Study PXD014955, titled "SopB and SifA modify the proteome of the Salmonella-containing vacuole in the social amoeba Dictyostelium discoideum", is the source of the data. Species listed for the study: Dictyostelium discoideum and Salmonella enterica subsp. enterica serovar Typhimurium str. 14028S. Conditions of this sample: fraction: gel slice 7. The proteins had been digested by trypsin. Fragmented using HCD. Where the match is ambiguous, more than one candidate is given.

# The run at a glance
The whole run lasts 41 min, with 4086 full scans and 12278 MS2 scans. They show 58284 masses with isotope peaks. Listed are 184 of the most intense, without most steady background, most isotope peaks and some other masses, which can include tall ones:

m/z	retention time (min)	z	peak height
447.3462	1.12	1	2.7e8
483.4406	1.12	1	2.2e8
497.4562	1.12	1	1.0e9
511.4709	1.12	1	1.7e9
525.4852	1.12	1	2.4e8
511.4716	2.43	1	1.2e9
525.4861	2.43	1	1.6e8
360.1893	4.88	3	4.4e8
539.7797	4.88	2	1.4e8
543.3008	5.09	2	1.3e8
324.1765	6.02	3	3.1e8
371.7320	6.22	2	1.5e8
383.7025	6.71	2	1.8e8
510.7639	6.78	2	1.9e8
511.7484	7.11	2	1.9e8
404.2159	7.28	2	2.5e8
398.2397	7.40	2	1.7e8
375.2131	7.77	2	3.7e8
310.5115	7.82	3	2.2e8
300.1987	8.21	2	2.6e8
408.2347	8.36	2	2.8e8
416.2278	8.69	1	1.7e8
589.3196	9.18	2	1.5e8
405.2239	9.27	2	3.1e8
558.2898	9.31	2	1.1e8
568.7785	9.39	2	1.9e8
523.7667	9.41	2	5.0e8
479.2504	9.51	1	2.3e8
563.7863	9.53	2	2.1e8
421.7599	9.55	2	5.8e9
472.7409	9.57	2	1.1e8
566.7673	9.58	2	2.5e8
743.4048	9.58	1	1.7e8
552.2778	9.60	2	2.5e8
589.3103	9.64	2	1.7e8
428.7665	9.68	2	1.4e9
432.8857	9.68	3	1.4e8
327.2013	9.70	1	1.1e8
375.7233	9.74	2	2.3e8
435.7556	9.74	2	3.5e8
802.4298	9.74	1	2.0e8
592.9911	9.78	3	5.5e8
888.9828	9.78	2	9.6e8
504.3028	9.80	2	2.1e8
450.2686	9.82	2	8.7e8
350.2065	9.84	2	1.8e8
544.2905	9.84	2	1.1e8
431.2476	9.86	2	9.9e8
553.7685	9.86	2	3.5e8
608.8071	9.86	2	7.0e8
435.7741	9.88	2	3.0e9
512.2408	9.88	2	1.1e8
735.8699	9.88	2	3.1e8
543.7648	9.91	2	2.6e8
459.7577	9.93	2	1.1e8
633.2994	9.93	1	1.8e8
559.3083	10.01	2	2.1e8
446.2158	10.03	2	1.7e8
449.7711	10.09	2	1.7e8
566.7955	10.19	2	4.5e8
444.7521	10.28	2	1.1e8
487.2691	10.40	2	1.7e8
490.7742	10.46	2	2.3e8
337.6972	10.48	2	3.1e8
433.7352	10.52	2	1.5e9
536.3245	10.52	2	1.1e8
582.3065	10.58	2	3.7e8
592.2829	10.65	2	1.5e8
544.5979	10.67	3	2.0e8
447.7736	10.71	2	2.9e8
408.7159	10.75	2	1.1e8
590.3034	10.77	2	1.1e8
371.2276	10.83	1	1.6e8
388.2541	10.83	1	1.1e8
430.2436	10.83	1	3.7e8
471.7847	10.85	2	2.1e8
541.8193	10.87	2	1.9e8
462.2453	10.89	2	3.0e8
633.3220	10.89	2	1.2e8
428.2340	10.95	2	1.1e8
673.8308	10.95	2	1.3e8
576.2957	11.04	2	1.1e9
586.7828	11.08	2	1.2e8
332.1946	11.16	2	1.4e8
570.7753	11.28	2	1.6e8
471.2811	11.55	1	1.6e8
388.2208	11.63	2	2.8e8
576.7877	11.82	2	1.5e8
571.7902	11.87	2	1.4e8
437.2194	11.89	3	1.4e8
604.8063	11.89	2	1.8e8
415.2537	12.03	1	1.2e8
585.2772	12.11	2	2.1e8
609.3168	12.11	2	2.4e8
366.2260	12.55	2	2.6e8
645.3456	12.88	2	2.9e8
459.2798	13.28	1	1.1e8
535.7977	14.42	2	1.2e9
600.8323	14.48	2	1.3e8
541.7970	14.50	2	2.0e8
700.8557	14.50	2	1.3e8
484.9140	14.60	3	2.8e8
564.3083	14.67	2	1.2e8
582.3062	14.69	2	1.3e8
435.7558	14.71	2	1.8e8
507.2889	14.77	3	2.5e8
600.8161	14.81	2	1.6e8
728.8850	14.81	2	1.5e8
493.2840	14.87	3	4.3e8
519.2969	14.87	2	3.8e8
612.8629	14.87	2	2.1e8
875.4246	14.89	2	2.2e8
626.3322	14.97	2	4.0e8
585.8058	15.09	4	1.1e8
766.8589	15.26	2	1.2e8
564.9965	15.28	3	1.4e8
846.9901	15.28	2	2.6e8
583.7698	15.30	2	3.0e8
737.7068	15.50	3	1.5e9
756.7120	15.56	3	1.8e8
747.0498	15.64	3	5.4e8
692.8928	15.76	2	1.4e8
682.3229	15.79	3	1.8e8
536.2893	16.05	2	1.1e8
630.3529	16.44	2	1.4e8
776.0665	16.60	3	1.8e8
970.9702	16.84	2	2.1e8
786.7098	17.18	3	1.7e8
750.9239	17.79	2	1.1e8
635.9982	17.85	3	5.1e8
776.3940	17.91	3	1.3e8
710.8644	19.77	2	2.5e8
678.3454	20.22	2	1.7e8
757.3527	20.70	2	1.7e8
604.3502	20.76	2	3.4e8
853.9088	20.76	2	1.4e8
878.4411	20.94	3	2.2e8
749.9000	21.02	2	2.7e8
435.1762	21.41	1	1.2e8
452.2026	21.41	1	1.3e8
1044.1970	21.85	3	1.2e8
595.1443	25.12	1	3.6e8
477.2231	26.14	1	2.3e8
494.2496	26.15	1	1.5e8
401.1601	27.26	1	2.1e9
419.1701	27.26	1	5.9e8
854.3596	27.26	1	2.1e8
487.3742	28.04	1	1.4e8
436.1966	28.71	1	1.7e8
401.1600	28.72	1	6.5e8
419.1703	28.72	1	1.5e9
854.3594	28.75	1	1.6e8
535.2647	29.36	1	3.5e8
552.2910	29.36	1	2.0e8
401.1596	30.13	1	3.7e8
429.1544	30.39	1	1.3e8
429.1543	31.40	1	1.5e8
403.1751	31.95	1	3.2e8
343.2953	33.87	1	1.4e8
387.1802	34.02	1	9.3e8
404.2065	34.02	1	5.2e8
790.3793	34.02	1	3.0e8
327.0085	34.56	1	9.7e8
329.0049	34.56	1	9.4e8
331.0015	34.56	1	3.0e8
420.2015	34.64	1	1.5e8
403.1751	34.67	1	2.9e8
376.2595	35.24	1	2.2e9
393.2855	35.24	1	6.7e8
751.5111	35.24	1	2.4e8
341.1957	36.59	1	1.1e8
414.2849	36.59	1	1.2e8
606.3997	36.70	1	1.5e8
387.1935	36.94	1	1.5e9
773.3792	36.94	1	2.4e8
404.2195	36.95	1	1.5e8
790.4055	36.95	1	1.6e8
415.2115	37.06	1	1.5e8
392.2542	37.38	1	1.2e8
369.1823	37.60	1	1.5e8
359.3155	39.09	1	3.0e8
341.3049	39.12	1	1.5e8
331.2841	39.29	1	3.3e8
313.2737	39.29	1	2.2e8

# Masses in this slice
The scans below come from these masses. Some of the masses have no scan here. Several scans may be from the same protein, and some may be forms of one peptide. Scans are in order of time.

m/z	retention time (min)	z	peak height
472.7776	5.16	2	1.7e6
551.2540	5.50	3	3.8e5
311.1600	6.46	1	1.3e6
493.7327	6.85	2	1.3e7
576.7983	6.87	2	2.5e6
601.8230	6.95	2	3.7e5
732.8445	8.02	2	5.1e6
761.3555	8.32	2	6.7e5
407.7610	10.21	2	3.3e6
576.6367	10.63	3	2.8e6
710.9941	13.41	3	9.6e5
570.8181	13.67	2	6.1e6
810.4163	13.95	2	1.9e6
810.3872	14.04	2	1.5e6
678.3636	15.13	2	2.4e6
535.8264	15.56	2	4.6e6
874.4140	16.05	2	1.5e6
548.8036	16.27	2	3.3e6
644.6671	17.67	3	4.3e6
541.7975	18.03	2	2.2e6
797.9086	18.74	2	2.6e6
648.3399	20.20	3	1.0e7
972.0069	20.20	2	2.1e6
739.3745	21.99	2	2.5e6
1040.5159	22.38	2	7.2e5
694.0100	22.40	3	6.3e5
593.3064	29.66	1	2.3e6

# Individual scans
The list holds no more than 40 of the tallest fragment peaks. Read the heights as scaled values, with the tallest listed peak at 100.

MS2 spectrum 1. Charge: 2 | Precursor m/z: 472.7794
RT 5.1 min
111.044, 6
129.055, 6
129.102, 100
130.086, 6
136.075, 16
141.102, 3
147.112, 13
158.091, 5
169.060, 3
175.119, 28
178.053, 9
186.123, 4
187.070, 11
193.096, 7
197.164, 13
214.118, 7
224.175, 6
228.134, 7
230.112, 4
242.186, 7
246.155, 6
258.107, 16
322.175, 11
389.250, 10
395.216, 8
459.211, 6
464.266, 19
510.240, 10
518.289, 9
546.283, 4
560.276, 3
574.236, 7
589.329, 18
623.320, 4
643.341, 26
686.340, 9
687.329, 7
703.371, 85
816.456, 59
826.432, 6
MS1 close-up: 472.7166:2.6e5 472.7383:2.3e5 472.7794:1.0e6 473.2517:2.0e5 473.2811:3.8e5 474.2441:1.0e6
Proposed sequence: KLNAETLR
Probability: 99%
Close rivals: none
Source protein: Large ribosomal subunit protein uL18 (rpl5, Q54XX3)
Assignments:
111.044, 6 "unknown"
129.055, 6 "unknown"
129.102, 100 "unknown"
130.086, 6 "unknown"
136.075, 16 "unknown"
141.102, 3 "unknown"
147.112, 13 "unknown"
158.091, 5 "y1-NH3"
169.060, 3 "unknown"
175.119, 28 "y1"
178.053, 9 "unknown"
186.123, 4 "unknown"
187.070, 11 "unknown"
193.096, 7 "unknown"
197.164, 13 "unknown"
214.118, 7 "unknown"
224.175, 6 "b2-H2O"
228.134, 7 "LN internal"
230.112, 4 "unknown"
242.186, 7 "b2"
246.155, 6 "unknown"
258.107, 16 "unknown"
322.175, 11 "unknown"
389.250, 10 "y3"
395.216, 8 "unknown"
459.211, 6 "unknown"
464.266, 19 "p-NH3 2+"
510.240, 10 "unknown"
518.289, 9 "y4"
546.283, 4 "unknown"
560.276, 3 "unknown"
574.236, 7 "unknown"
589.329, 18 "y5"
623.320, 4 "unknown"
643.341, 26 "unknown"
686.340, 9 "y6-NH3"
687.329, 7 "unknown"
703.371, 85 "y6"
816.456, 59 "y7"
826.432, 6 "unknown"

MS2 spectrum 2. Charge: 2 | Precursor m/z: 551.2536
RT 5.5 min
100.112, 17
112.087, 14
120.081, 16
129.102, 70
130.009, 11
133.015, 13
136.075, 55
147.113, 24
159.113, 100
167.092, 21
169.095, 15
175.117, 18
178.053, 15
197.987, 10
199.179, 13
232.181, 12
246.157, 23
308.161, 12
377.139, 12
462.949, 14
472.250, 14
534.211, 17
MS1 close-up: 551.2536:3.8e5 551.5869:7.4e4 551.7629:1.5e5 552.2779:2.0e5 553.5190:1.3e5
Proposed sequence: none found

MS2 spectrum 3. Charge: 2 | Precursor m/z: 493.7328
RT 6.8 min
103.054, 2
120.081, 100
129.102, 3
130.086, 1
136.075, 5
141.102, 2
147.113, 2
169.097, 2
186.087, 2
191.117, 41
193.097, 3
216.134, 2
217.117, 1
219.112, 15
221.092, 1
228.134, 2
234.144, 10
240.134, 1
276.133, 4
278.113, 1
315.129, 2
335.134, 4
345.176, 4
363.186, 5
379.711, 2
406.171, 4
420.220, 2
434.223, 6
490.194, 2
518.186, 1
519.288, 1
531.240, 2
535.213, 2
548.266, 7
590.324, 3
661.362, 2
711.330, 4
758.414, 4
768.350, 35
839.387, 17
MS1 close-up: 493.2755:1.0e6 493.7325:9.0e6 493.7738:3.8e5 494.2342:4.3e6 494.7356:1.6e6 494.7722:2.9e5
Proposed sequence: FAGYNAESK
Probability: 99%
Close rivals: none
Source protein: Large ribosomal subunit protein uL18 (rpl5, Q54XX3)
Assignments:
103.054, 2 "unknown"
120.081, 100 "Imm-F"
129.102, 3 "y1-H2O"
130.086, 1 "y1-NH3"
136.075, 5 "Imm-Y"
141.102, 2 "unknown"
147.113, 2 "y1"
169.097, 2 "unknown"
186.087, 2 "NA internal"
191.117, 41 "a2"
193.097, 3 "GY-CO internal"
216.134, 2 "y2-H2O"
217.117, 1 "y2-NH3"
219.112, 15 "b2"
221.092, 1 "GY internal"
228.134, 2 "unknown"
234.144, 10 "y2"
240.134, 1 "unknown"
276.133, 4 "b3"
278.113, 1 "YN internal"
315.129, 2 "NAE internal"
335.134, 4 "GYN internal"
345.176, 4 "y3-H2O"
363.186, 5 "y3"
379.711, 2 "unknown"
406.171, 4 "AGYN internal"
420.220, 2 "unknown"
434.223, 6 "y4"
490.194, 2 "unknown"
518.186, 1 "unknown"
519.288, 1 "unknown"
531.240, 2 "y5-NH3"
535.213, 2 "unknown"
548.266, 7 "y5"
590.324, 3 "unknown"
661.362, 2 "unknown"
711.330, 4 "y6"
758.414, 4 "unknown"
768.350, 35 "y7"
839.387, 17 "y8"

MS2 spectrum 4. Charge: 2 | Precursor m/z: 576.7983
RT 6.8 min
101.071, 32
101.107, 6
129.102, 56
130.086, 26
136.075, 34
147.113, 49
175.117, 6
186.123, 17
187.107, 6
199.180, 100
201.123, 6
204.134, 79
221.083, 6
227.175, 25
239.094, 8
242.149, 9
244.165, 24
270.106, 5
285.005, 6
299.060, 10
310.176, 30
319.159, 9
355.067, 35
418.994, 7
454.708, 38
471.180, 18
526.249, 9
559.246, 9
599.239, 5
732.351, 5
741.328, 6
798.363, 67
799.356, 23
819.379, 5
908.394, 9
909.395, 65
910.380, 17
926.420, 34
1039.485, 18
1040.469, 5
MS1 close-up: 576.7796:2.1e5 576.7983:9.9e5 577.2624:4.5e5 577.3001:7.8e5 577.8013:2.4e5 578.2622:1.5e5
Proposed sequence: ILQGTNSEYK
Probability: 99%
Close rivals: none
Source protein: Inosine-5'-monophosphate dehydrogenase (impdh, Q54QQ0)
Assignments:
101.071, 32 "Imm-Q"
101.107, 6 "Imm-K"
129.102, 56 "y1-H2O"
130.086, 26 "y1-NH3"
136.075, 34 "Imm-Y"
147.113, 49 "y1"
175.117, 6 "unknown"
186.123, 17 "unknown"
187.107, 6 "unknown"
199.180, 100 "a2"
201.123, 6 "unknown"
204.134, 79 "unknown"
221.083, 6 "unknown"
227.175, 25 "b2"
239.094, 8 "unknown"
242.149, 9 "LQ internal"
244.165, 24 "unknown"
270.106, 5 "unknown"
285.005, 6 "unknown"
299.060, 10 "unknown"
310.176, 30 "y2"
319.159, 9 "unknown"
355.067, 35 "unknown"
418.994, 7 "unknown"
454.708, 38 "y8-H2O 2+"
471.180, 18 "unknown"
526.249, 9 "y4"
559.246, 9 "unknown"
599.239, 5 "unknown"
732.351, 5 "unknown"
741.328, 6 "unknown"
798.363, 67 "y7"
799.356, 23 "unknown"
819.379, 5 "unknown"
908.394, 9 "unknown"
909.395, 65 "y8-NH3"
910.380, 17 "unknown"
926.420, 34 "y8"
1039.485, 18 "unknown"
1040.469, 5 "unknown"

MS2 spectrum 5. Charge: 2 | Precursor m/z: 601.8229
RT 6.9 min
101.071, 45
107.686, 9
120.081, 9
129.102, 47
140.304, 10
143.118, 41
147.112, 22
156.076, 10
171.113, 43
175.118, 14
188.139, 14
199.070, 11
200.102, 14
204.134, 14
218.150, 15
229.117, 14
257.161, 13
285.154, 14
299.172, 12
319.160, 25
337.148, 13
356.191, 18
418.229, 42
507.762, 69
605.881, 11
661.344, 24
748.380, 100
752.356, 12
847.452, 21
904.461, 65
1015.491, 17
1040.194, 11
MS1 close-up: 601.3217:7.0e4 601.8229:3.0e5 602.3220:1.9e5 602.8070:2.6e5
Proposed sequence: VAQGVSGSVVD(cam)K
Probability: 75%
Close rivals: none
Source protein: Inosine-5'-monophosphate dehydrogenase (impdh, Q54QQ0), if the peptide is right
Assignments:
101.071, 45 "Imm-Q"
107.686, 9 "unknown"
120.081, 9 "unknown"
129.102, 47 "y1-H2O"
140.304, 10 "unknown"
143.118, 41 "a2"
147.112, 22 "y1"
156.076, 10 "unknown"
171.113, 43 "b2"
175.118, 14 "unknown"
188.139, 14 "unknown"
199.070, 11 "unknown"
200.102, 14 "AQ internal"
204.134, 14 "unknown"
218.150, 15 "unknown"
229.117, 14 "unknown"
257.161, 13 "unknown"
285.154, 14 "QGV internal"
299.172, 12 "b3"
319.160, 25 "y2"
337.148, 13 "unknown"
356.191, 18 "b4"
418.229, 42 "y3"
507.762, 69 "y10-H2O 2+"
605.881, 11 "unknown"
661.344, 24 "y6"
748.380, 100 "y7"
752.356, 12 "unknown"
847.452, 21 "y8"
904.461, 65 "y9"
1015.491, 17 "y10-NH3"
1040.194, 11 "unknown"

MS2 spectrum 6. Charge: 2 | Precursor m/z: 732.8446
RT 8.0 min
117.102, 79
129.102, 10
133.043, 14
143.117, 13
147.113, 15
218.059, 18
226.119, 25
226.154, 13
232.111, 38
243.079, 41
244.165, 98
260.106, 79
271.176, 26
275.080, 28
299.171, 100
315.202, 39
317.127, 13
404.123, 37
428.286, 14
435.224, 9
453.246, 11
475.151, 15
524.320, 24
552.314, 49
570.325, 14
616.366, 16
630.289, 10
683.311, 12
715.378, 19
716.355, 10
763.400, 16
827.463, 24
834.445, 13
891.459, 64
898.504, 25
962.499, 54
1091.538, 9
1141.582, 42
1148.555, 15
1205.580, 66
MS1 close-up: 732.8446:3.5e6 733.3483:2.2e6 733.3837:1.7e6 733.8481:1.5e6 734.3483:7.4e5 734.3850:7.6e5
Proposed sequence: VC(cam)GGEAGAM(ox)STLAPK
Probability: 99%
Close rivals: none
Source protein: Large ribosomal subunit protein uL11 (rpl12, Q54J50)
Assignments:
117.102, 79 "unknown"
129.102, 10 "y1-H2O"
133.043, 14 "Imm-C(cam)"
143.117, 13 "unknown"
147.113, 15 "y1"
218.059, 18 "C(cam)G internal"
226.119, 25 "unknown"
226.154, 13 "y2-H2O"
232.111, 38 "a2"
243.079, 41 "unknown"
244.165, 98 "y2"
260.106, 79 "b2"
271.176, 26 "unknown"
275.080, 28 "C(cam)GG internal"
299.171, 100 "unknown"
315.202, 39 "y3"
317.127, 13 "b3"
404.123, 37 "C(cam)GGE internal"
428.286, 14 "y4"
435.224, 9 "unknown"
453.246, 11 "unknown"
475.151, 15 "unknown"
524.320, 24 "unknown"
552.314, 49 "unknown"
570.325, 14 "unknown"
616.366, 16 "y6"
630.289, 10 "unknown"
683.311, 12 "y14 2+"
715.378, 19 "unknown"
716.355, 10 "unknown"
763.400, 16 "y7"
827.463, 24 "y9-CH4SO"
834.445, 13 "y8"
891.459, 64 "y9"
898.504, 25 "y10-CH4SO"
962.499, 54 "y10"
1091.538, 9 "y11"
1141.582, 42 "y13-CH4SO"
1148.555, 15 "y12"
1205.580, 66 "y13"

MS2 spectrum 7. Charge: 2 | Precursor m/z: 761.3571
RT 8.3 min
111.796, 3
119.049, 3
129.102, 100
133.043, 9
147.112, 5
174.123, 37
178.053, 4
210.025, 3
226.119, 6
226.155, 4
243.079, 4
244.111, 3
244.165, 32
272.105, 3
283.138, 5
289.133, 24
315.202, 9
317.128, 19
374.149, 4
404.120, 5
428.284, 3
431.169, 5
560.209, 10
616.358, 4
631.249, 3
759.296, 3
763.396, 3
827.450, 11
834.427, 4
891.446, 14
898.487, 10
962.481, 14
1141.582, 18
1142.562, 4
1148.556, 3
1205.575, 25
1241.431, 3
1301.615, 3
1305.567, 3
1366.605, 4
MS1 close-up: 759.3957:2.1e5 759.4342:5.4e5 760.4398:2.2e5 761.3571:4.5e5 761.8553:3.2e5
Compared with scan 6, this peptide measures about 57.02 Da heavier. Shared peaks include that scan's y4, y6, y7, y8, y9, y10, y12 and y13. Moved by the same mass: that scan's b2 to 317.128, b3 to 374.149.
Proposed sequence: (cam)-VC(cam)GGEAGAM(ox)STLAPK
Probability: 90%
Close rivals: none
Source protein: Large ribosomal subunit protein uL11 (rpl12, Q54J50)
Assignments:
111.796, 3 "unknown"
119.049, 3 "unknown"
129.102, 100 "a1"
133.043, 9 "Imm-C(cam)"
147.112, 5 "y1"
174.123, 37 "unknown"
178.053, 4 "unknown"
210.025, 3 "unknown"
226.119, 6 "unknown"
226.155, 4 "y2-H2O"
243.079, 4 "unknown"
244.111, 3 "unknown"
244.165, 32 "y2"
272.105, 3 "unknown"
283.138, 5 "unknown"
289.133, 24 "a2"
315.202, 9 "y3"
317.128, 19 "b2"
374.149, 4 "b3"
404.120, 5 "C(cam)GGE internal"
428.284, 3 "y4"
431.169, 5 "b4"
560.209, 10 "b5"
616.358, 4 "y6"
631.249, 3 "b6"
759.296, 3 "b8"
763.396, 3 "y7"
827.450, 11 "unknown"
834.427, 4 "y8"
891.446, 14 "y9"
898.487, 10 "unknown"
962.481, 14 "y10"
1141.582, 18 "y13-CH4SO"
1142.562, 4 "unknown"
1148.556, 3 "y12"
1205.575, 25 "y13"
1241.431, 3 "unknown"
1301.615, 3 "y14-CH4SO"
1305.567, 3 "unknown"
1366.605, 4 "unknown"

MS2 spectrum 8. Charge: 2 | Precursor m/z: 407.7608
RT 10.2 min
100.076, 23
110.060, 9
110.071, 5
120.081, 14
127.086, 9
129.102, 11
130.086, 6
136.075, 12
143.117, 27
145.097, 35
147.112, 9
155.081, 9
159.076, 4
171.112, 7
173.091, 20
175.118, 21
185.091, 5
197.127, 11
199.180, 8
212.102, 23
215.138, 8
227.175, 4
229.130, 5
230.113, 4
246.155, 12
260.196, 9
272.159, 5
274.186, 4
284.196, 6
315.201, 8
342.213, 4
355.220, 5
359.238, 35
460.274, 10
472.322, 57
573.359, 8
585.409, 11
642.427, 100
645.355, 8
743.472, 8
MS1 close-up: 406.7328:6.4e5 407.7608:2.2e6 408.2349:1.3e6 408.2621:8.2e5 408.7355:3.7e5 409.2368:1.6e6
Proposed sequence: ATGLLLAR
Probability: 99%
Close rivals: none
Source protein: Large ribosomal subunit protein uL18 (rpl5, Q54XX3)
Assignments:
100.076, 23 "unknown"
110.060, 9 "unknown"
110.071, 5 "unknown"
120.081, 14 "unknown"
127.086, 9 "unknown"
129.102, 11 "unknown"
130.086, 6 "unknown"
136.075, 12 "unknown"
143.117, 27 "GL-CO internal"
145.097, 35 "a2"
147.112, 9 "unknown"
155.081, 9 "b2-H2O"
159.076, 4 "TG internal"
171.112, 7 "GL internal"
173.091, 20 "b2"
175.118, 21 "y1"
185.091, 5 "unknown"
197.127, 11 "unknown"
199.180, 8 "LL-CO internal"
212.102, 23 "b3-H2O"
215.138, 8 "unknown"
227.175, 4 "LL internal"
229.130, 5 "y2-NH3"
230.113, 4 "b3"
246.155, 12 "y2"
260.196, 9 "unknown"
272.159, 5 "TGL internal"
274.186, 4 "unknown"
284.196, 6 "GLL internal"
315.201, 8 "unknown"
342.213, 4 "y3-NH3"
355.220, 5 "unknown"
359.238, 35 "y3"
460.274, 10 "unknown"
472.322, 57 "y4"
573.359, 8 "unknown"
585.409, 11 "y5"
642.427, 100 "y6"
645.355, 8 "unknown"
743.472, 8 "y7"

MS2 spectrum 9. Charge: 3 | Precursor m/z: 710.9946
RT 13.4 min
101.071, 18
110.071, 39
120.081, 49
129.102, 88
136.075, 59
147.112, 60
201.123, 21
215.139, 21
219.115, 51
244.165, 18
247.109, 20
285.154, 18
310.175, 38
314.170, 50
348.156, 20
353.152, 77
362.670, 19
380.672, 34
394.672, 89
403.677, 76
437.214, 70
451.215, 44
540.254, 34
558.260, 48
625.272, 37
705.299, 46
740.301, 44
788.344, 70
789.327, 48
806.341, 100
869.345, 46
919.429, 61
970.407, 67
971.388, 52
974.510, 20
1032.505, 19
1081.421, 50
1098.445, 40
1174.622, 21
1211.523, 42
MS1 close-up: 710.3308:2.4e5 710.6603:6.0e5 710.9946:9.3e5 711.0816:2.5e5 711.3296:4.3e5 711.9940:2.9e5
Proposed sequence: HVASYM(ox)TLLQTEDEDAYK at M+1
Probability: 99%
Close rivals: none
Source protein: Large ribosomal subunit protein uL18 (rpl5, Q54XX3)
Assignments:
101.071, 18 "Imm-Q"
110.071, 39 "Imm-H"
120.081, 49 "unknown"
129.102, 88 "y1-H2O"
136.075, 59 "Imm-Y"
147.112, 60 "y1"
201.123, 21 "unknown"
215.139, 21 "TL internal"
219.115, 51 "unknown"
244.165, 18 "unknown"
247.109, 20 "unknown"
285.154, 18 "unknown"
310.175, 38 "y2"
314.170, 50 "unknown"
348.156, 20 "unknown"
353.152, 77 "b6 2+"
362.670, 19 "unknown"
380.672, 34 "unknown"
394.672, 89 "b7-H2O 2+"
403.677, 76 "b7 2+"
437.214, 70 "unknown"
451.215, 44 "b8-H2O 2+"
540.254, 34 "b5-H2O"
558.260, 48 "b5"
625.272, 37 "y5"
705.299, 46 "b6"
740.301, 44 "y6"
788.344, 70 "b7-H2O"
789.327, 48 "unknown"
806.341, 100 "b7"
869.345, 46 "y7"
919.429, 61 "b8"
970.407, 67 "y8"
971.388, 52 "unknown"
974.510, 20 "unknown"
1032.505, 19 "b9"
1081.421, 50 "y9-NH3"
1098.445, 40 "y9"
1174.622, 21 "unknown"
1211.523, 42 "y10"

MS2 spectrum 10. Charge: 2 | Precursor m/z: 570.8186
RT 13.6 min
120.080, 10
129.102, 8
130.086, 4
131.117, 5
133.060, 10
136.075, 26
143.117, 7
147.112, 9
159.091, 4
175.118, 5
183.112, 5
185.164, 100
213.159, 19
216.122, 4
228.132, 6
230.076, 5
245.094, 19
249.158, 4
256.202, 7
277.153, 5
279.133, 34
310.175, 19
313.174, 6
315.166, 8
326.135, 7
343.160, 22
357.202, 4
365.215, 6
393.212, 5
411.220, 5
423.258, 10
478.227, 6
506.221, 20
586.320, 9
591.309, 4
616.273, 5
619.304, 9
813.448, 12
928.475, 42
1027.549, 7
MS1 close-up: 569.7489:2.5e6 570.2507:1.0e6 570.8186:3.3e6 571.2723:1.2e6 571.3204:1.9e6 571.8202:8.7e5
Proposed sequence: LVDGGIYIYK
Probability: 99%
Close rivals: none
Source protein: PH domain-containing protein (DDB_G0271086, Q55BQ2)
Assignments:
120.080, 10 "unknown"
129.102, 8 "y1-H2O"
130.086, 4 "y1-NH3"
131.117, 5 "unknown"
133.060, 10 "unknown"
136.075, 26 "Imm-Y"
143.117, 7 "unknown"
147.112, 9 "y1"
159.091, 4 "unknown"
175.118, 5 "unknown"
183.112, 5 "unknown"
185.164, 100 "a2"
213.159, 19 "b2"
216.122, 4 "unknown"
228.132, 6 "GGI internal"
230.076, 5 "DGG internal"
245.094, 19 "unknown"
249.158, 4 "IY-CO internal"
256.202, 7 "unknown"
277.153, 5 "IY internal"
279.133, 34 "unknown"
310.175, 19 "y2"
313.174, 6 "unknown"
315.166, 8 "unknown"
326.135, 7 "unknown"
343.160, 22 "DGGI internal"
357.202, 4 "unknown"
365.215, 6 "unknown"
393.212, 5 "unknown"
411.220, 5 "unknown"
423.258, 10 "y3"
478.227, 6 "unknown"
506.221, 20 "unknown"
586.320, 9 "y4"
591.309, 4 "unknown"
616.273, 5 "unknown"
619.304, 9 "unknown"
813.448, 12 "y7"
928.475, 42 "y8"
1027.549, 7 "y9"

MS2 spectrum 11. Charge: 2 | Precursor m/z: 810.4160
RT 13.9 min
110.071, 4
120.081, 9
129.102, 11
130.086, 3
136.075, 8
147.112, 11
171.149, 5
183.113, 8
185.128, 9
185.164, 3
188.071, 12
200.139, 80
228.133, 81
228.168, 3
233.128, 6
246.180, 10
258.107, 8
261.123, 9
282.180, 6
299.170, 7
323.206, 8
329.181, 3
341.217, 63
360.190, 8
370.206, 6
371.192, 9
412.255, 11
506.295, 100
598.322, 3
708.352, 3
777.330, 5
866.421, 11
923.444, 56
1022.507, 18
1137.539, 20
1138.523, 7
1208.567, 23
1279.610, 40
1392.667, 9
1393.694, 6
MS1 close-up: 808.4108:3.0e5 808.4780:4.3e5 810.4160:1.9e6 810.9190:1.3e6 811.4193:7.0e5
Proposed sequence: NLIAADVGGTSDPYVK
Probability: 99%
Close rivals: none
Source protein: C2 domain-containing protein (DDB_G0274273, Q86J14)
Assignments:
110.071, 4 "unknown"
120.081, 9 "unknown"
129.102, 11 "y1-H2O"
130.086, 3 "y1-NH3"
136.075, 8 "Imm-Y"
147.112, 11 "y1"
171.149, 5 "unknown"
183.113, 8 "unknown"
185.128, 9 "IA internal"
185.164, 3 "unknown"
188.071, 12 "unknown"
200.139, 80 "a2"
228.133, 81 "b2"
228.168, 3 "y2-H2O"
233.128, 6 "PY-CO internal"
246.180, 10 "y2"
258.107, 8 "AAD internal"
261.123, 9 "PY internal"
282.180, 6 "unknown"
299.170, 7 "unknown"
323.206, 8 "b3-H2O"
329.181, 3 "unknown"
341.217, 63 "b3"
360.190, 8 "PYV internal"
370.206, 6 "unknown"
371.192, 9 "IAAD internal"
412.255, 11 "b4"
506.295, 100 "y4"
598.322, 3 "b6"
708.352, 3 "y6"
777.330, 5 "unknown"
866.421, 11 "y8"
923.444, 56 "y9"
1022.507, 18 "y10"
1137.539, 20 "y11"
1138.523, 7 "unknown"
1208.567, 23 "y12"
1279.610, 40 "y13"
1392.667, 9 "unknown"
1393.694, 6 "unknown"

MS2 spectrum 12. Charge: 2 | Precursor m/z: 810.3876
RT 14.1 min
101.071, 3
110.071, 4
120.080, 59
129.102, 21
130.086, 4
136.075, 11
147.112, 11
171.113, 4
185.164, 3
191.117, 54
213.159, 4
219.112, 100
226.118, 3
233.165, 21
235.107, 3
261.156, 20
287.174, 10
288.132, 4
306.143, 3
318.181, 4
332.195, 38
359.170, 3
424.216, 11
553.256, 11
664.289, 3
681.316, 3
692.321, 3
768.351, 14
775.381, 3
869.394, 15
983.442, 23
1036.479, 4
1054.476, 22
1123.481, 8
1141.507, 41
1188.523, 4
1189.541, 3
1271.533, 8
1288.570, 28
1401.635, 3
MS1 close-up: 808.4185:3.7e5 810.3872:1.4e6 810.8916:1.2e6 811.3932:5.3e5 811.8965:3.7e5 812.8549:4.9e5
Proposed sequence: AFLFSANTSQEYNK
Probability: 99%
Close rivals: none
Source protein: PH domain-containing protein (DDB_G0271086, Q55BQ2)
Assignments:
101.071, 3 "Imm-Q"
110.071, 4 "unknown"
120.080, 59 "Imm-F"
129.102, 21 "y1-H2O"
130.086, 4 "y1-NH3"
136.075, 11 "Imm-Y"
147.112, 11 "y1"
171.113, 4 "unknown"
185.164, 3 "unknown"
191.117, 54 "a2"
213.159, 4 "unknown"
219.112, 100 "b2"
226.118, 3 "unknown"
233.165, 21 "unknown"
235.107, 3 "FS internal"
261.156, 20 "y2"
287.174, 10 "unknown"
288.132, 4 "FSA-H2O internal"
306.143, 3 "FSA internal"
318.181, 4 "unknown"
332.195, 38 "b3"
359.170, 3 "unknown"
424.216, 11 "y3"
553.256, 11 "y4"
664.289, 3 "y5-NH3"
681.316, 3 "y5"
692.321, 3 "y12-H2O 2+"
768.351, 14 "y6"
775.381, 3 "unknown"
869.394, 15 "y7"
983.442, 23 "y8"
1036.479, 4 "y9-H2O"
1054.476, 22 "y9"
1123.481, 8 "y10-H2O"
1141.507, 41 "y10"
1188.523, 4 "unknown"
1189.541, 3 "unknown"
1271.533, 8 "y11-NH3"
1288.570, 28 "y11"
1401.635, 3 "unknown"

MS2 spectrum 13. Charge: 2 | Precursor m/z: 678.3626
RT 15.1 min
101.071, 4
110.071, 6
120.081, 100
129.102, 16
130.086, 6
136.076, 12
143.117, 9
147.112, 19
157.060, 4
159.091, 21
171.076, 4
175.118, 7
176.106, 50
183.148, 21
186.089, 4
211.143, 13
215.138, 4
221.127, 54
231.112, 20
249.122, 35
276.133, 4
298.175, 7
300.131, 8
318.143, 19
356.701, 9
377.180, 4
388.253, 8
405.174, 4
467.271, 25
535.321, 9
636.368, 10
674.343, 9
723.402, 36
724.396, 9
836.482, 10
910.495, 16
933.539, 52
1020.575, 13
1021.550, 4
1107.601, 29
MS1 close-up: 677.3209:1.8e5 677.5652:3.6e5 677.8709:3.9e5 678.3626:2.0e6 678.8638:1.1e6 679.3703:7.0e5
Proposed sequence: FTSSPISTFQIK
Probability: 99%
Close rivals: none
Source protein: C2 domain-containing protein (DDB_G0274273, Q86J14)
Assignments:
101.071, 4 "Imm-Q"
110.071, 6 "unknown"
120.081, 100 "Imm-F"
129.102, 16 "y1-H2O"
130.086, 6 "y1-NH3"
136.076, 12 "unknown"
143.117, 9 "unknown"
147.112, 19 "y1"
157.060, 4 "unknown"
159.091, 21 "unknown"
171.076, 4 "unknown"
175.118, 7 "unknown"
176.106, 50 "unknown"
183.148, 21 "PI-CO internal"
186.089, 4 "unknown"
211.143, 13 "PI internal"
215.138, 4 "unknown"
221.127, 54 "a2"
231.112, 20 "b2-H2O"
249.122, 35 "b2"
276.133, 4 "FQ internal"
298.175, 7 "SPI internal"
300.131, 8 "unknown"
318.143, 19 "b3-H2O"
356.701, 9 "unknown"
377.180, 4 "TFQ internal"
388.253, 8 "y3"
405.174, 4 "b4-H2O"
467.271, 25 "y8 2+"
535.321, 9 "y4"
636.368, 10 "y5"
674.343, 9 "PISTFQ internal"
723.402, 36 "y6"
724.396, 9 "unknown"
836.482, 10 "y7"
910.495, 16 "unknown"
933.539, 52 "y8"
1020.575, 13 "y9"
1021.550, 4 "unknown"
1107.601, 29 "y10"

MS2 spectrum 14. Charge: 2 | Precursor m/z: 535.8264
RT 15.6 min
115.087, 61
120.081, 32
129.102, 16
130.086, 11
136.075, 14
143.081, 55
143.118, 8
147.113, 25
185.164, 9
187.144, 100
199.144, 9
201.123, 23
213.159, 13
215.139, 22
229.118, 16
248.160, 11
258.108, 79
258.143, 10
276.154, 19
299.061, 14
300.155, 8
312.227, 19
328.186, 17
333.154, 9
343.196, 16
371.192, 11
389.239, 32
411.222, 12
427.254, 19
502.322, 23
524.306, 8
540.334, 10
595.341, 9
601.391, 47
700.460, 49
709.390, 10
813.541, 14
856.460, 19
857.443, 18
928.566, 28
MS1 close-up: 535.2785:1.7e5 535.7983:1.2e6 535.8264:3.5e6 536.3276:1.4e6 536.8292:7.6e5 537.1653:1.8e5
Proposed sequence: AADLVVILEK
Probability: 99%
Close rivals: none
Source protein: PH domain-containing protein (DDB_G0271086, Q55BQ2)
Assignments:
115.087, 61 "a2"
120.081, 32 "unknown"
129.102, 16 "y1-H2O"
130.086, 11 "y1-NH3"
136.075, 14 "unknown"
143.081, 55 "b2"
143.118, 8 "unknown"
147.113, 25 "y1"
185.164, 9 "LV-CO internal"
187.144, 100 "unknown"
199.144, 9 "VV internal"
201.123, 23 "DL-CO internal"
213.159, 13 "LV internal"
215.139, 22 "unknown"
229.118, 16 "DL internal"
248.160, 11 "unknown"
258.108, 79 "b3"
258.143, 10 "y2-H2O"
276.154, 19 "y2"
299.061, 14 "unknown"
300.155, 8 "ADL internal"
312.227, 19 "LVV internal"
328.186, 17 "DLV internal"
333.154, 9 "unknown"
343.196, 16 "a4"
371.192, 11 "b4"
389.239, 32 "y3"
411.222, 12 "unknown"
427.254, 19 "DLVV internal"
502.322, 23 "y4"
524.306, 8 "unknown"
540.334, 10 "unknown"
595.341, 9 "unknown"
601.391, 47 "y5"
700.460, 49 "y6"
709.390, 10 "unknown"
813.541, 14 "y7"
856.460, 19 "unknown"
857.443, 18 "unknown"
928.566, 28 "y8"

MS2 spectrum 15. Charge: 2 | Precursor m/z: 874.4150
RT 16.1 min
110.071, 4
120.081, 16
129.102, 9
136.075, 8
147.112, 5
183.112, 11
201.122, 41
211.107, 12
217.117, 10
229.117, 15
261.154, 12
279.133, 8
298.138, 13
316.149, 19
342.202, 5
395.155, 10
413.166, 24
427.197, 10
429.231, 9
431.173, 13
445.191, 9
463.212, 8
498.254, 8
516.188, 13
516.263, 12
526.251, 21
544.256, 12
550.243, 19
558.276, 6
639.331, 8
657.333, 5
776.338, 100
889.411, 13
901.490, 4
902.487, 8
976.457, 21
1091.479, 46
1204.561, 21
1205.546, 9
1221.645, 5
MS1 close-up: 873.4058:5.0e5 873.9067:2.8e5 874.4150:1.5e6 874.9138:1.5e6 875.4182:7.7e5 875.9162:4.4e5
Proposed sequence: EVSDLLDSLPESSDNK
Probability: 99%
Close rivals: none
Source protein: Methyltransferase type 11 domain-containing protein (DDB_G0267734, Q55GC0)
Assignments:
110.071, 4 "unknown"
120.081, 16 "unknown"
129.102, 9 "y1-H2O"
136.075, 8 "unknown"
147.112, 5 "y1"
183.112, 11 "unknown"
201.122, 41 "a2"
211.107, 12 "b2-H2O"
217.117, 10 "unknown"
229.117, 15 "b2"
261.154, 12 "y2"
279.133, 8 "unknown"
298.138, 13 "b3-H2O"
316.149, 19 "b3"
342.202, 5 "DLL internal"
395.155, 10 "unknown"
413.166, 24 "b4-H2O"
427.197, 10 "unknown"
429.231, 9 "SDLL internal"
431.173, 13 "b4"
445.191, 9 "unknown"
463.212, 8 "y4"
498.254, 8 "unknown"
516.188, 13 "PESSD internal"
516.263, 12 "a5"
526.251, 21 "b5-H2O"
544.256, 12 "b5"
550.243, 19 "y5"
558.276, 6 "unknown"
639.331, 8 "b6-H2O"
657.333, 5 "unknown"
776.338, 100 "y7"
889.411, 13 "y8"
901.490, 4 "unknown"
902.487, 8 "unknown"
976.457, 21 "y9"
1091.479, 46 "y10"
1204.561, 21 "y11"
1205.546, 9 "unknown"
1221.645, 5 "unknown"

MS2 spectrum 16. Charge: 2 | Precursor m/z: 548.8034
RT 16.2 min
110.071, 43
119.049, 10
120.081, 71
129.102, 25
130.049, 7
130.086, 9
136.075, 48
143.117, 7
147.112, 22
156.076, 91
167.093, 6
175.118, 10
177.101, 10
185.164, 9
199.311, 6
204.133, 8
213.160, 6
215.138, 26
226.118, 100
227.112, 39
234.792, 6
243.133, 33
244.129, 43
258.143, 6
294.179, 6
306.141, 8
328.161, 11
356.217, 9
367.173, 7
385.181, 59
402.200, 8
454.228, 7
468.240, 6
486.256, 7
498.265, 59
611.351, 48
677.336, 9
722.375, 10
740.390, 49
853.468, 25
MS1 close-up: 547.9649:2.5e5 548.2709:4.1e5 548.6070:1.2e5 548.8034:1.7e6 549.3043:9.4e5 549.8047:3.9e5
Proposed sequence: GSVLEILGTAH
Probability: 99%
Close rivals: none
Source protein: Large ribosomal subunit protein uL11 (rpl12, Q54J50)
Assignments:
110.071, 43 "Imm-H"
119.049, 10 "unknown"
120.081, 71 "unknown"
129.102, 25 "unknown"
130.049, 7 "unknown"
130.086, 9 "unknown"
136.075, 48 "unknown"
143.117, 7 "unknown"
147.112, 22 "unknown"
156.076, 91 "y1"
167.093, 6 "unknown"
175.118, 10 "unknown"
177.101, 10 "unknown"
185.164, 9 "VL-CO internal"
199.311, 6 "unknown"
204.133, 8 "unknown"
213.160, 6 "VL internal"
215.138, 26 "LE-CO internal"
226.118, 100 "b3-H2O"
227.112, 39 "y2"
234.792, 6 "unknown"
243.133, 33 "LE internal"
244.129, 43 "b3"
258.143, 6 "unknown"
294.179, 6 "unknown"
306.141, 8 "unknown"
328.161, 11 "y3"
356.217, 9 "LEI internal"
367.173, 7 "y4-H2O"
385.181, 59 "y4"
402.200, 8 "unknown"
454.228, 7 "unknown"
468.240, 6 "b5-H2O"
486.256, 7 "b5"
498.265, 59 "y5"
611.351, 48 "y6"
677.336, 9 "unknown"
722.375, 10 "y7-H2O"
740.390, 49 "y7"
853.468, 25 "y8"

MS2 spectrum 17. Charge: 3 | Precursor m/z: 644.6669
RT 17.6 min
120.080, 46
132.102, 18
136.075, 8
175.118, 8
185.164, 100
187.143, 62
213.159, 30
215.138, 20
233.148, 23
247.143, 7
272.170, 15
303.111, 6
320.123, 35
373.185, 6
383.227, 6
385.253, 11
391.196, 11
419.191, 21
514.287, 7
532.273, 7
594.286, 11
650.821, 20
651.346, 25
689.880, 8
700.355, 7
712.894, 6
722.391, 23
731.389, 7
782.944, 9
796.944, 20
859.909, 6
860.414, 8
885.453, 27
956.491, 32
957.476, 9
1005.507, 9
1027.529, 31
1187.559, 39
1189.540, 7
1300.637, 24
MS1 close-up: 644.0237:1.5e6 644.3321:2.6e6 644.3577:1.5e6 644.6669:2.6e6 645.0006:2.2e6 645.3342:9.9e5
Proposed sequence: IVGDFVLC(cam)AAYAHELPR at M+1
Probability: 99%
Close rivals: none
Source protein: Large ribosomal subunit protein uL18 (rpl5, Q54XX3)
Assignments:
120.080, 46 "Imm-F"
132.102, 18 "unknown"
136.075, 8 "Imm-Y"
175.118, 8 "y1"
185.164, 100 "a2"
187.143, 62 "unknown"
213.159, 30 "b2"
215.138, 20 "unknown"
233.148, 23 "unknown"
247.143, 7 "FV internal"
272.170, 15 "y2"
303.111, 6 "C(cam)AA internal"
320.123, 35 "GDF internal"
373.185, 6 "VLC(cam) internal"
383.227, 6 "unknown"
385.253, 11 "y3"
391.196, 11 "unknown"
419.191, 21 "VGDF internal"
514.287, 7 "unknown"
532.273, 7 "b5"
594.286, 11 "y10 2+"
650.821, 20 "y11 2+"
651.346, 25 "y5"
689.880, 8 "unknown"
700.355, 7 "y12 2+"
712.894, 6 "unknown"
722.391, 23 "y6"
731.389, 7 "unknown"
782.944, 9 "unknown"
796.944, 20 "unknown"
859.909, 6 "y15 2+"
860.414, 8 "y15 2+ M+1"
885.453, 27 "y7"
956.491, 32 "y8"
957.476, 9 "b9-H2O"
1005.507, 9 "unknown"
1027.529, 31 "y9"
1187.559, 39 "y10"
1189.540, 7 "unknown"
1300.637, 24 "y11"

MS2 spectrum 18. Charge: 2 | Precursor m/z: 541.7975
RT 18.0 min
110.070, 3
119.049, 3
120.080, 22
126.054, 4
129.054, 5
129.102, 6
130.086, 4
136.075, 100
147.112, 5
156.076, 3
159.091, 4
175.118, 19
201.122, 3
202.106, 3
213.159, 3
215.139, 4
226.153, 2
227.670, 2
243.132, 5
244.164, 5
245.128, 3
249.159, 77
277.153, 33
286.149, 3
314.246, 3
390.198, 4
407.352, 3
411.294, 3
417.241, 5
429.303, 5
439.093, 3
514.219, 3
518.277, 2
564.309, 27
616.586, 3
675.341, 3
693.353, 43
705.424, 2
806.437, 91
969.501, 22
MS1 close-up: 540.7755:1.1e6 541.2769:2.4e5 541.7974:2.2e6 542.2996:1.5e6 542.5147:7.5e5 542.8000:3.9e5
Proposed sequence: LYLEFLER
Probability: 99%
Close rivals: none
Source protein: V-type proton ATPase subunit B (vatB, Q76NU1)
Assignments:
110.070, 3 "unknown"
119.049, 3 "unknown"
120.080, 22 "Imm-F"
126.054, 4 "unknown"
129.054, 5 "unknown"
129.102, 6 "unknown"
130.086, 4 "unknown"
136.075, 100 "Imm-Y"
147.112, 5 "unknown"
156.076, 3 "unknown"
159.091, 4 "unknown"
175.118, 19 "y1"
201.122, 3 "unknown"
202.106, 3 "unknown"
213.159, 3 "unknown"
215.139, 4 "LE-CO internal"
226.153, 2 "unknown"
227.670, 2 "unknown"
243.132, 5 "LE internal"
244.164, 5 "unknown"
245.128, 3 "unknown"
249.159, 77 "a2"
277.153, 33 "b2"
286.149, 3 "y2-H2O"
314.246, 3 "unknown"
390.198, 4 "LEF internal"
407.352, 3 "unknown"
411.294, 3 "unknown"
417.241, 5 "y3"
429.303, 5 "unknown"
439.093, 3 "unknown"
514.219, 3 "unknown"
518.277, 2 "unknown"
564.309, 27 "y4"
616.586, 3 "unknown"
675.341, 3 "y5-H2O"
693.353, 43 "y5"
705.424, 2 "unknown"
806.437, 91 "y6"
969.501, 22 "y7"

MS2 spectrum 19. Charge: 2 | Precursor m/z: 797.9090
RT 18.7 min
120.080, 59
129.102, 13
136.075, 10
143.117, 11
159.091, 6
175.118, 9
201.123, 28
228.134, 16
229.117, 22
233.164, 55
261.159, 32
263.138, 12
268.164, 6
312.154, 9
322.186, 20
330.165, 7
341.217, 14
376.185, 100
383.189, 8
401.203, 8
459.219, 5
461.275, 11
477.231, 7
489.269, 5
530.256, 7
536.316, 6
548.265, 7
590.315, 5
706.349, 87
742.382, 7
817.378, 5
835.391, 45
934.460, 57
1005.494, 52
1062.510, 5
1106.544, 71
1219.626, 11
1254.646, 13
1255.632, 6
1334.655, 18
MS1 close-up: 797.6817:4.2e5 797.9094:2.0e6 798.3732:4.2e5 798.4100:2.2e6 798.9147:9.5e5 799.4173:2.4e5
Proposed sequence: FLDITAVEPSAEFR
Probability: 99%
Close rivals: none
Source protein: Methyltransferase type 11 domain-containing protein (DDB_G0267734, Q55GC0)
Assignments:
120.080, 59 "Imm-F"
129.102, 13 "unknown"
136.075, 10 "unknown"
143.117, 11 "unknown"
159.091, 6 "unknown"
175.118, 9 "y1"
201.123, 28 "LD-CO internal"
228.134, 16 "unknown"
229.117, 22 "LD internal"
233.164, 55 "a2"
261.159, 32 "b2"
263.138, 12 "unknown"
268.164, 6 "unknown"
312.154, 9 "DIT-H2O internal"
322.186, 20 "y2"
330.165, 7 "DIT internal"
341.217, 14 "unknown"
376.185, 100 "b3"
383.189, 8 "unknown"
401.203, 8 "DITA internal"
459.219, 5 "y8-NH3 2+"
461.275, 11 "a4"
477.231, 7 "unknown"
489.269, 5 "b4"
530.256, 7 "unknown"
536.316, 6 "unknown"
548.265, 7 "unknown"
590.315, 5 "b5"
706.349, 87 "y6"
742.382, 7 "unknown"
817.378, 5 "y7-H2O"
835.391, 45 "y7"
934.460, 57 "y8"
1005.494, 52 "y9"
1062.510, 5 "unknown"
1106.544, 71 "y10"
1219.626, 11 "y11"
1254.646, 13 "unknown"
1255.632, 6 "unknown"
1334.655, 18 "y12"

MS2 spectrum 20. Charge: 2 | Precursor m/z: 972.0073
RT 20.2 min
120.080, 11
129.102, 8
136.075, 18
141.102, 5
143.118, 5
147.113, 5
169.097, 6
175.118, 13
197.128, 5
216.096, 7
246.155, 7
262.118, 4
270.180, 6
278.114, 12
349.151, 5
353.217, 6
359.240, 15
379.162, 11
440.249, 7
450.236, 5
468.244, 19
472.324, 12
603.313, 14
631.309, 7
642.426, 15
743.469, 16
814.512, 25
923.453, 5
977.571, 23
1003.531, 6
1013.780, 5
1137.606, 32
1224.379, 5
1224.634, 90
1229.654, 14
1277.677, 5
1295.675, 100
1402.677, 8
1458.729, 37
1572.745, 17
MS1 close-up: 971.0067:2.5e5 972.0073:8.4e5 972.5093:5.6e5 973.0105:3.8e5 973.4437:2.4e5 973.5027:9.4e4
Relative to scan 8, this peptide measures about 1128.49 Da heavier. The peaks in common include that scan's y1, y2, y3, y4, y6 and y7.
Proposed sequence: VGLTNYASC(cam)YATGLLLAR
Probability: 99%
Close rivals: none
Source protein: Large ribosomal subunit protein uL18 (rpl5, Q54XX3)
Assignments:
120.080, 11 "unknown"
129.102, 8 "a2"
136.075, 18 "Imm-Y"
141.102, 5 "unknown"
143.118, 5 "unknown"
147.113, 5 "unknown"
169.097, 6 "unknown"
175.118, 13 "y1"
197.128, 5 "unknown"
216.096, 7 "TN internal"
246.155, 7 "y2"
262.118, 4 "unknown"
270.180, 6 "b3"
278.114, 12 "NY internal"
349.151, 5 "NYA internal"
353.217, 6 "b4-H2O"
359.240, 15 "y3"
379.162, 11 "TNY internal"
440.249, 7 "unknown"
450.236, 5 "unknown"
468.244, 19 "b5-NH3"
472.324, 12 "y4"
603.313, 14 "unknown"
631.309, 7 "b6-NH3"
642.426, 15 "y6"
743.469, 16 "y7"
814.512, 25 "y8"
923.453, 5 "unknown"
977.571, 23 "y9"
1003.531, 6 "unknown"
1013.780, 5 "unknown"
1137.606, 32 "y10"
1224.379, 5 "unknown"
1224.634, 90 "y11"
1229.654, 14 "unknown"
1277.677, 5 "y12-H2O"
1295.675, 100 "y12"
1402.677, 8 "unknown"
1458.729, 37 "y13"
1572.745, 17 "unknown"

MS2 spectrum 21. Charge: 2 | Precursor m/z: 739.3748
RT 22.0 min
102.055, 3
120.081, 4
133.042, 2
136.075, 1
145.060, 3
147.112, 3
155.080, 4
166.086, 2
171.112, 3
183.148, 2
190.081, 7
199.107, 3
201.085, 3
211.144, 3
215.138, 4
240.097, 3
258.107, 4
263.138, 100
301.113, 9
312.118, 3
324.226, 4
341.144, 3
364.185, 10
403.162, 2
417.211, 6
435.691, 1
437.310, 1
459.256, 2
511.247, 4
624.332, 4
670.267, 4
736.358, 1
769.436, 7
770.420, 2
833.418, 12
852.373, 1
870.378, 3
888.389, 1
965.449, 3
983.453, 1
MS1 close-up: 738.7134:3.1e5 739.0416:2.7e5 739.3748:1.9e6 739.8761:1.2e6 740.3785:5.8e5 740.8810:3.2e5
Proposed sequence: EAEQETVTLLTPF
Probability: 85%
Close rivals: none
Source protein: PH domain-containing protein (DDB_G0271086, Q55BQ2)
Assignments:
102.055, 3 "a1"
120.081, 4 "Imm-F"
133.042, 2 "unknown"
136.075, 1 "unknown"
145.060, 3 "unknown"
147.112, 3 "unknown"
155.080, 4 "unknown"
166.086, 2 "y1"
171.112, 3 "TP-CO internal"
183.148, 2 "unknown"
190.081, 7 "unknown"
199.107, 3 "TP internal"
201.085, 3 "b2"
211.144, 3 "unknown"
215.138, 4 "TL internal"
240.097, 3 "EQ-H2O internal"
258.107, 4 "EQ internal"
263.138, 100 "y2"
301.113, 9 "unknown"
312.118, 3 "b3-H2O"
324.226, 4 "unknown"
341.144, 3 "unknown"
364.185, 10 "y3"
403.162, 2 "unknown"
417.211, 6 "unknown"
435.691, 1 "unknown"
437.310, 1 "unknown"
459.256, 2 "y4-H2O"
511.247, 4 "unknown"
624.332, 4 "unknown"
670.267, 4 "b6-H2O"
736.358, 1 "unknown"
769.436, 7 "unknown"
770.420, 2 "unknown"
833.418, 12 "unknown"
852.373, 1 "unknown"
870.378, 3 "b8-H2O"
888.389, 1 "b8"
965.449, 3 "unknown"
983.453, 1 "unknown"

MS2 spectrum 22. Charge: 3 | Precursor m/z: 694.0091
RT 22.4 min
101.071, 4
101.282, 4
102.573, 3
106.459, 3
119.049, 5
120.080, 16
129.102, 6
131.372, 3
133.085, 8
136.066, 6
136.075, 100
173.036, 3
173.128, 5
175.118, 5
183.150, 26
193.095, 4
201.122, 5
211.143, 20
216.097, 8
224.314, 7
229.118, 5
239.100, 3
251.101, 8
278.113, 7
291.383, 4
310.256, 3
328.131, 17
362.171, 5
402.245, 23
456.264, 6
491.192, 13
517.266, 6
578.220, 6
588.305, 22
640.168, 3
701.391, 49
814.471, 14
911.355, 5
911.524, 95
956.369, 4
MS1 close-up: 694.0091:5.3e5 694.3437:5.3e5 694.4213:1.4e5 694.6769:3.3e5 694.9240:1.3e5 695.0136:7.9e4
Proposed sequence: C(pyrocam)ALYSSQYNVPIIADGGIR
Probability: 70%
Close rivals: none
Source protein: Inosine-5'-monophosphate dehydrogenase (impdh, Q54QQ0), if the peptide is right
Assignments:
101.071, 4 "Imm-Q"
101.282, 4 "unknown"
102.573, 3 "unknown"
106.459, 3 "unknown"
119.049, 5 "unknown"
120.080, 16 "unknown"
129.102, 6 "unknown"
131.372, 3 "unknown"
133.085, 8 "unknown"
136.066, 6 "unknown"
136.075, 100 "Imm-Y"
173.036, 3 "unknown"
173.128, 5 "unknown"
175.118, 5 "y1"
183.150, 26 "PI-CO internal"
193.095, 4 "unknown"
201.122, 5 "unknown"
211.143, 20 "PI internal"
216.097, 8 "SQ internal"
224.314, 7 "unknown"
229.118, 5 "unknown"
239.100, 3 "unknown"
251.101, 8 "YS internal"
278.113, 7 "YN internal"
291.383, 4 "unknown"
310.256, 3 "unknown"
328.131, 17 "b3"
362.171, 5 "unknown"
402.245, 23 "y4"
456.264, 6 "y9 2+"
491.192, 13 "b4"
517.266, 6 "y5"
578.220, 6 "b5"
588.305, 22 "y6"
640.168, 3 "unknown"
701.391, 49 "y7"
814.471, 14 "y8"
911.355, 5 "unknown"
911.524, 95 "y9"
956.369, 4 "b8"

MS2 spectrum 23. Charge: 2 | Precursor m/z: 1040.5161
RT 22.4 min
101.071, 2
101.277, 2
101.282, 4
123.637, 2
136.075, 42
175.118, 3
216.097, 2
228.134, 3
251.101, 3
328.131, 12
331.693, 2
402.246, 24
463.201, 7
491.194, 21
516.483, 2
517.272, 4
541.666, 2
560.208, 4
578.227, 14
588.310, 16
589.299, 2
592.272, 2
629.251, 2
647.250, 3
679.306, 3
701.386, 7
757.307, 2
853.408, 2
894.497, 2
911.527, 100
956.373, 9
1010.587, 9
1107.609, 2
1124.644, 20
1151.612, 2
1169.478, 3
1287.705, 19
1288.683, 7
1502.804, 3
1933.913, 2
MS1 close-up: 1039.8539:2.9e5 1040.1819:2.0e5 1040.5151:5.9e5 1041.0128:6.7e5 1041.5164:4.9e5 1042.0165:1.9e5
Proposed sequence: C(pyrocam)ALYSSQYNVPIIADGGIR
Probability: 70%
Close rivals: none
Source protein: Inosine-5'-monophosphate dehydrogenase (impdh, Q54QQ0), if the peptide is right
Assignments:
101.071, 2 "Imm-Q"
101.277, 2 "unknown"
101.282, 4 "unknown"
123.637, 2 "unknown"
136.075, 42 "Imm-Y"
175.118, 3 "y1"
216.097, 2 "SQ internal"
228.134, 3 "GGI internal"
251.101, 3 "YS internal"
328.131, 12 "b3"
331.693, 2 "unknown"
402.246, 24 "y4"
463.201, 7 "a4"
491.194, 21 "b4"
516.483, 2 "unknown"
517.272, 4 "y5"
541.666, 2 "unknown"
560.208, 4 "b5-H2O"
578.227, 14 "b5"
588.310, 16 "y6"
589.299, 2 "unknown"
592.272, 2 "unknown"
629.251, 2 "unknown"
647.250, 3 "b6-H2O"
679.306, 3 "unknown"
701.386, 7 "y7"
757.307, 2 "unknown"
853.408, 2 "unknown"
894.497, 2 "y9-NH3"
911.527, 100 "y9"
956.373, 9 "b8"
1010.587, 9 "y10"
1107.609, 2 "y11-NH3"
1124.644, 20 "y11"
1151.612, 2 "unknown"
1169.478, 3 "b10"
1287.705, 19 "y12"
1288.683, 7 "unknown"
1502.804, 3 "y14"
1933.913, 2 "unknown"

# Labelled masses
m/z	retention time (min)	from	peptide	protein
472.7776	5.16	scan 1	KLNAETLR	rpl5
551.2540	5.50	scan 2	unknown	-
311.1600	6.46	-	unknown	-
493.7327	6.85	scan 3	FAGYNAESK	rpl5
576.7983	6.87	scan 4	ILQGTNSEYK	impdh
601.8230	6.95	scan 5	VAQGVSGSVVD(cam)K (uncertain)	impdh, if the peptide is right
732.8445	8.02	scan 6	VC(cam)GGEAGAM(ox)STLAPK	rpl12
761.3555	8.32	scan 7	(cam)-VC(cam)GGEAGAM(ox)STLAPK	rpl12
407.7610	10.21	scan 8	ATGLLLAR	rpl5
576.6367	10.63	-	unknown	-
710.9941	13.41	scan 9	HVASYM(ox)TLLQTEDEDAYK at M+1	rpl5
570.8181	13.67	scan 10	LVDGGIYIYK	PH domain-containing protein (Q55BQ2)
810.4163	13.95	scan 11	NLIAADVGGTSDPYVK	C2 domain-containing protein (Q86J14)
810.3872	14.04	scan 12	AFLFSANTSQEYNK	PH domain-containing protein (Q55BQ2)
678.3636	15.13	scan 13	FTSSPISTFQIK	C2 domain-containing protein (Q86J14)
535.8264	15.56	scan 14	AADLVVILEK	PH domain-containing protein (Q55BQ2)
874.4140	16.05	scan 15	EVSDLLDSLPESSDNK	Methyltransferase type 11 domain-containing protein (Q55GC0)
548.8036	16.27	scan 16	GSVLEILGTAH	rpl12
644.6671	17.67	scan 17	IVGDFVLC(cam)AAYAHELPR at M+1	rpl5
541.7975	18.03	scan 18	LYLEFLER	vatB
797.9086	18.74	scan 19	FLDITAVEPSAEFR	Methyltransferase type 11 domain-containing protein (Q55GC0)
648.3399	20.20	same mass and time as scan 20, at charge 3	VGLTNYASC(cam)YATGLLLAR	rpl5
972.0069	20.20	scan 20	VGLTNYASC(cam)YATGLLLAR	rpl5
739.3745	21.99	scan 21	EAEQETVTLLTPF	PH domain-containing protein (Q55BQ2)
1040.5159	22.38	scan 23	C(pyrocam)ALYSSQYNVPIIADGGIR (uncertain)	impdh, if the peptide is right
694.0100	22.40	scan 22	C(pyrocam)ALYSSQYNVPIIADGGIR (uncertain)	impdh, if the peptide is right
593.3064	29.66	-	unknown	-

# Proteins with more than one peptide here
- Scans 1, 3, 8, 9, 17 and 20: 6 peptides of Large ribosomal subunit protein uL18 (rpl5, Q54XX3). These scans cover residues 69-85, 90-107, 180-196 and 203-220 of its 292 residues.
- Scans 6, 7 and 16: 2 peptides of Large ribosomal subunit protein uL11 (rpl12, Q54J50). These scans cover residues 17-31 and 127-137 of its 166 residues.
- Scans 10, 12, 14 and 21: 4 peptides of PH domain-containing protein (DDB_G0271086, Q55BQ2). These scans cover residues 32-41, 81-94, 230-239 and 246-258 of its 310 residues.
- Scans 11 and 13: 2 peptides of C2 domain-containing protein (DDB_G0274273, Q86J14). These scans cover residues 104-115 and 121-136 of its 320 residues.
- Scans 15 and 19: 2 peptides of Methyltransferase type 11 domain-containing protein (DDB_G0267734, Q55GC0). These scans cover residues 70-83 and 254-269 of its 290 residues.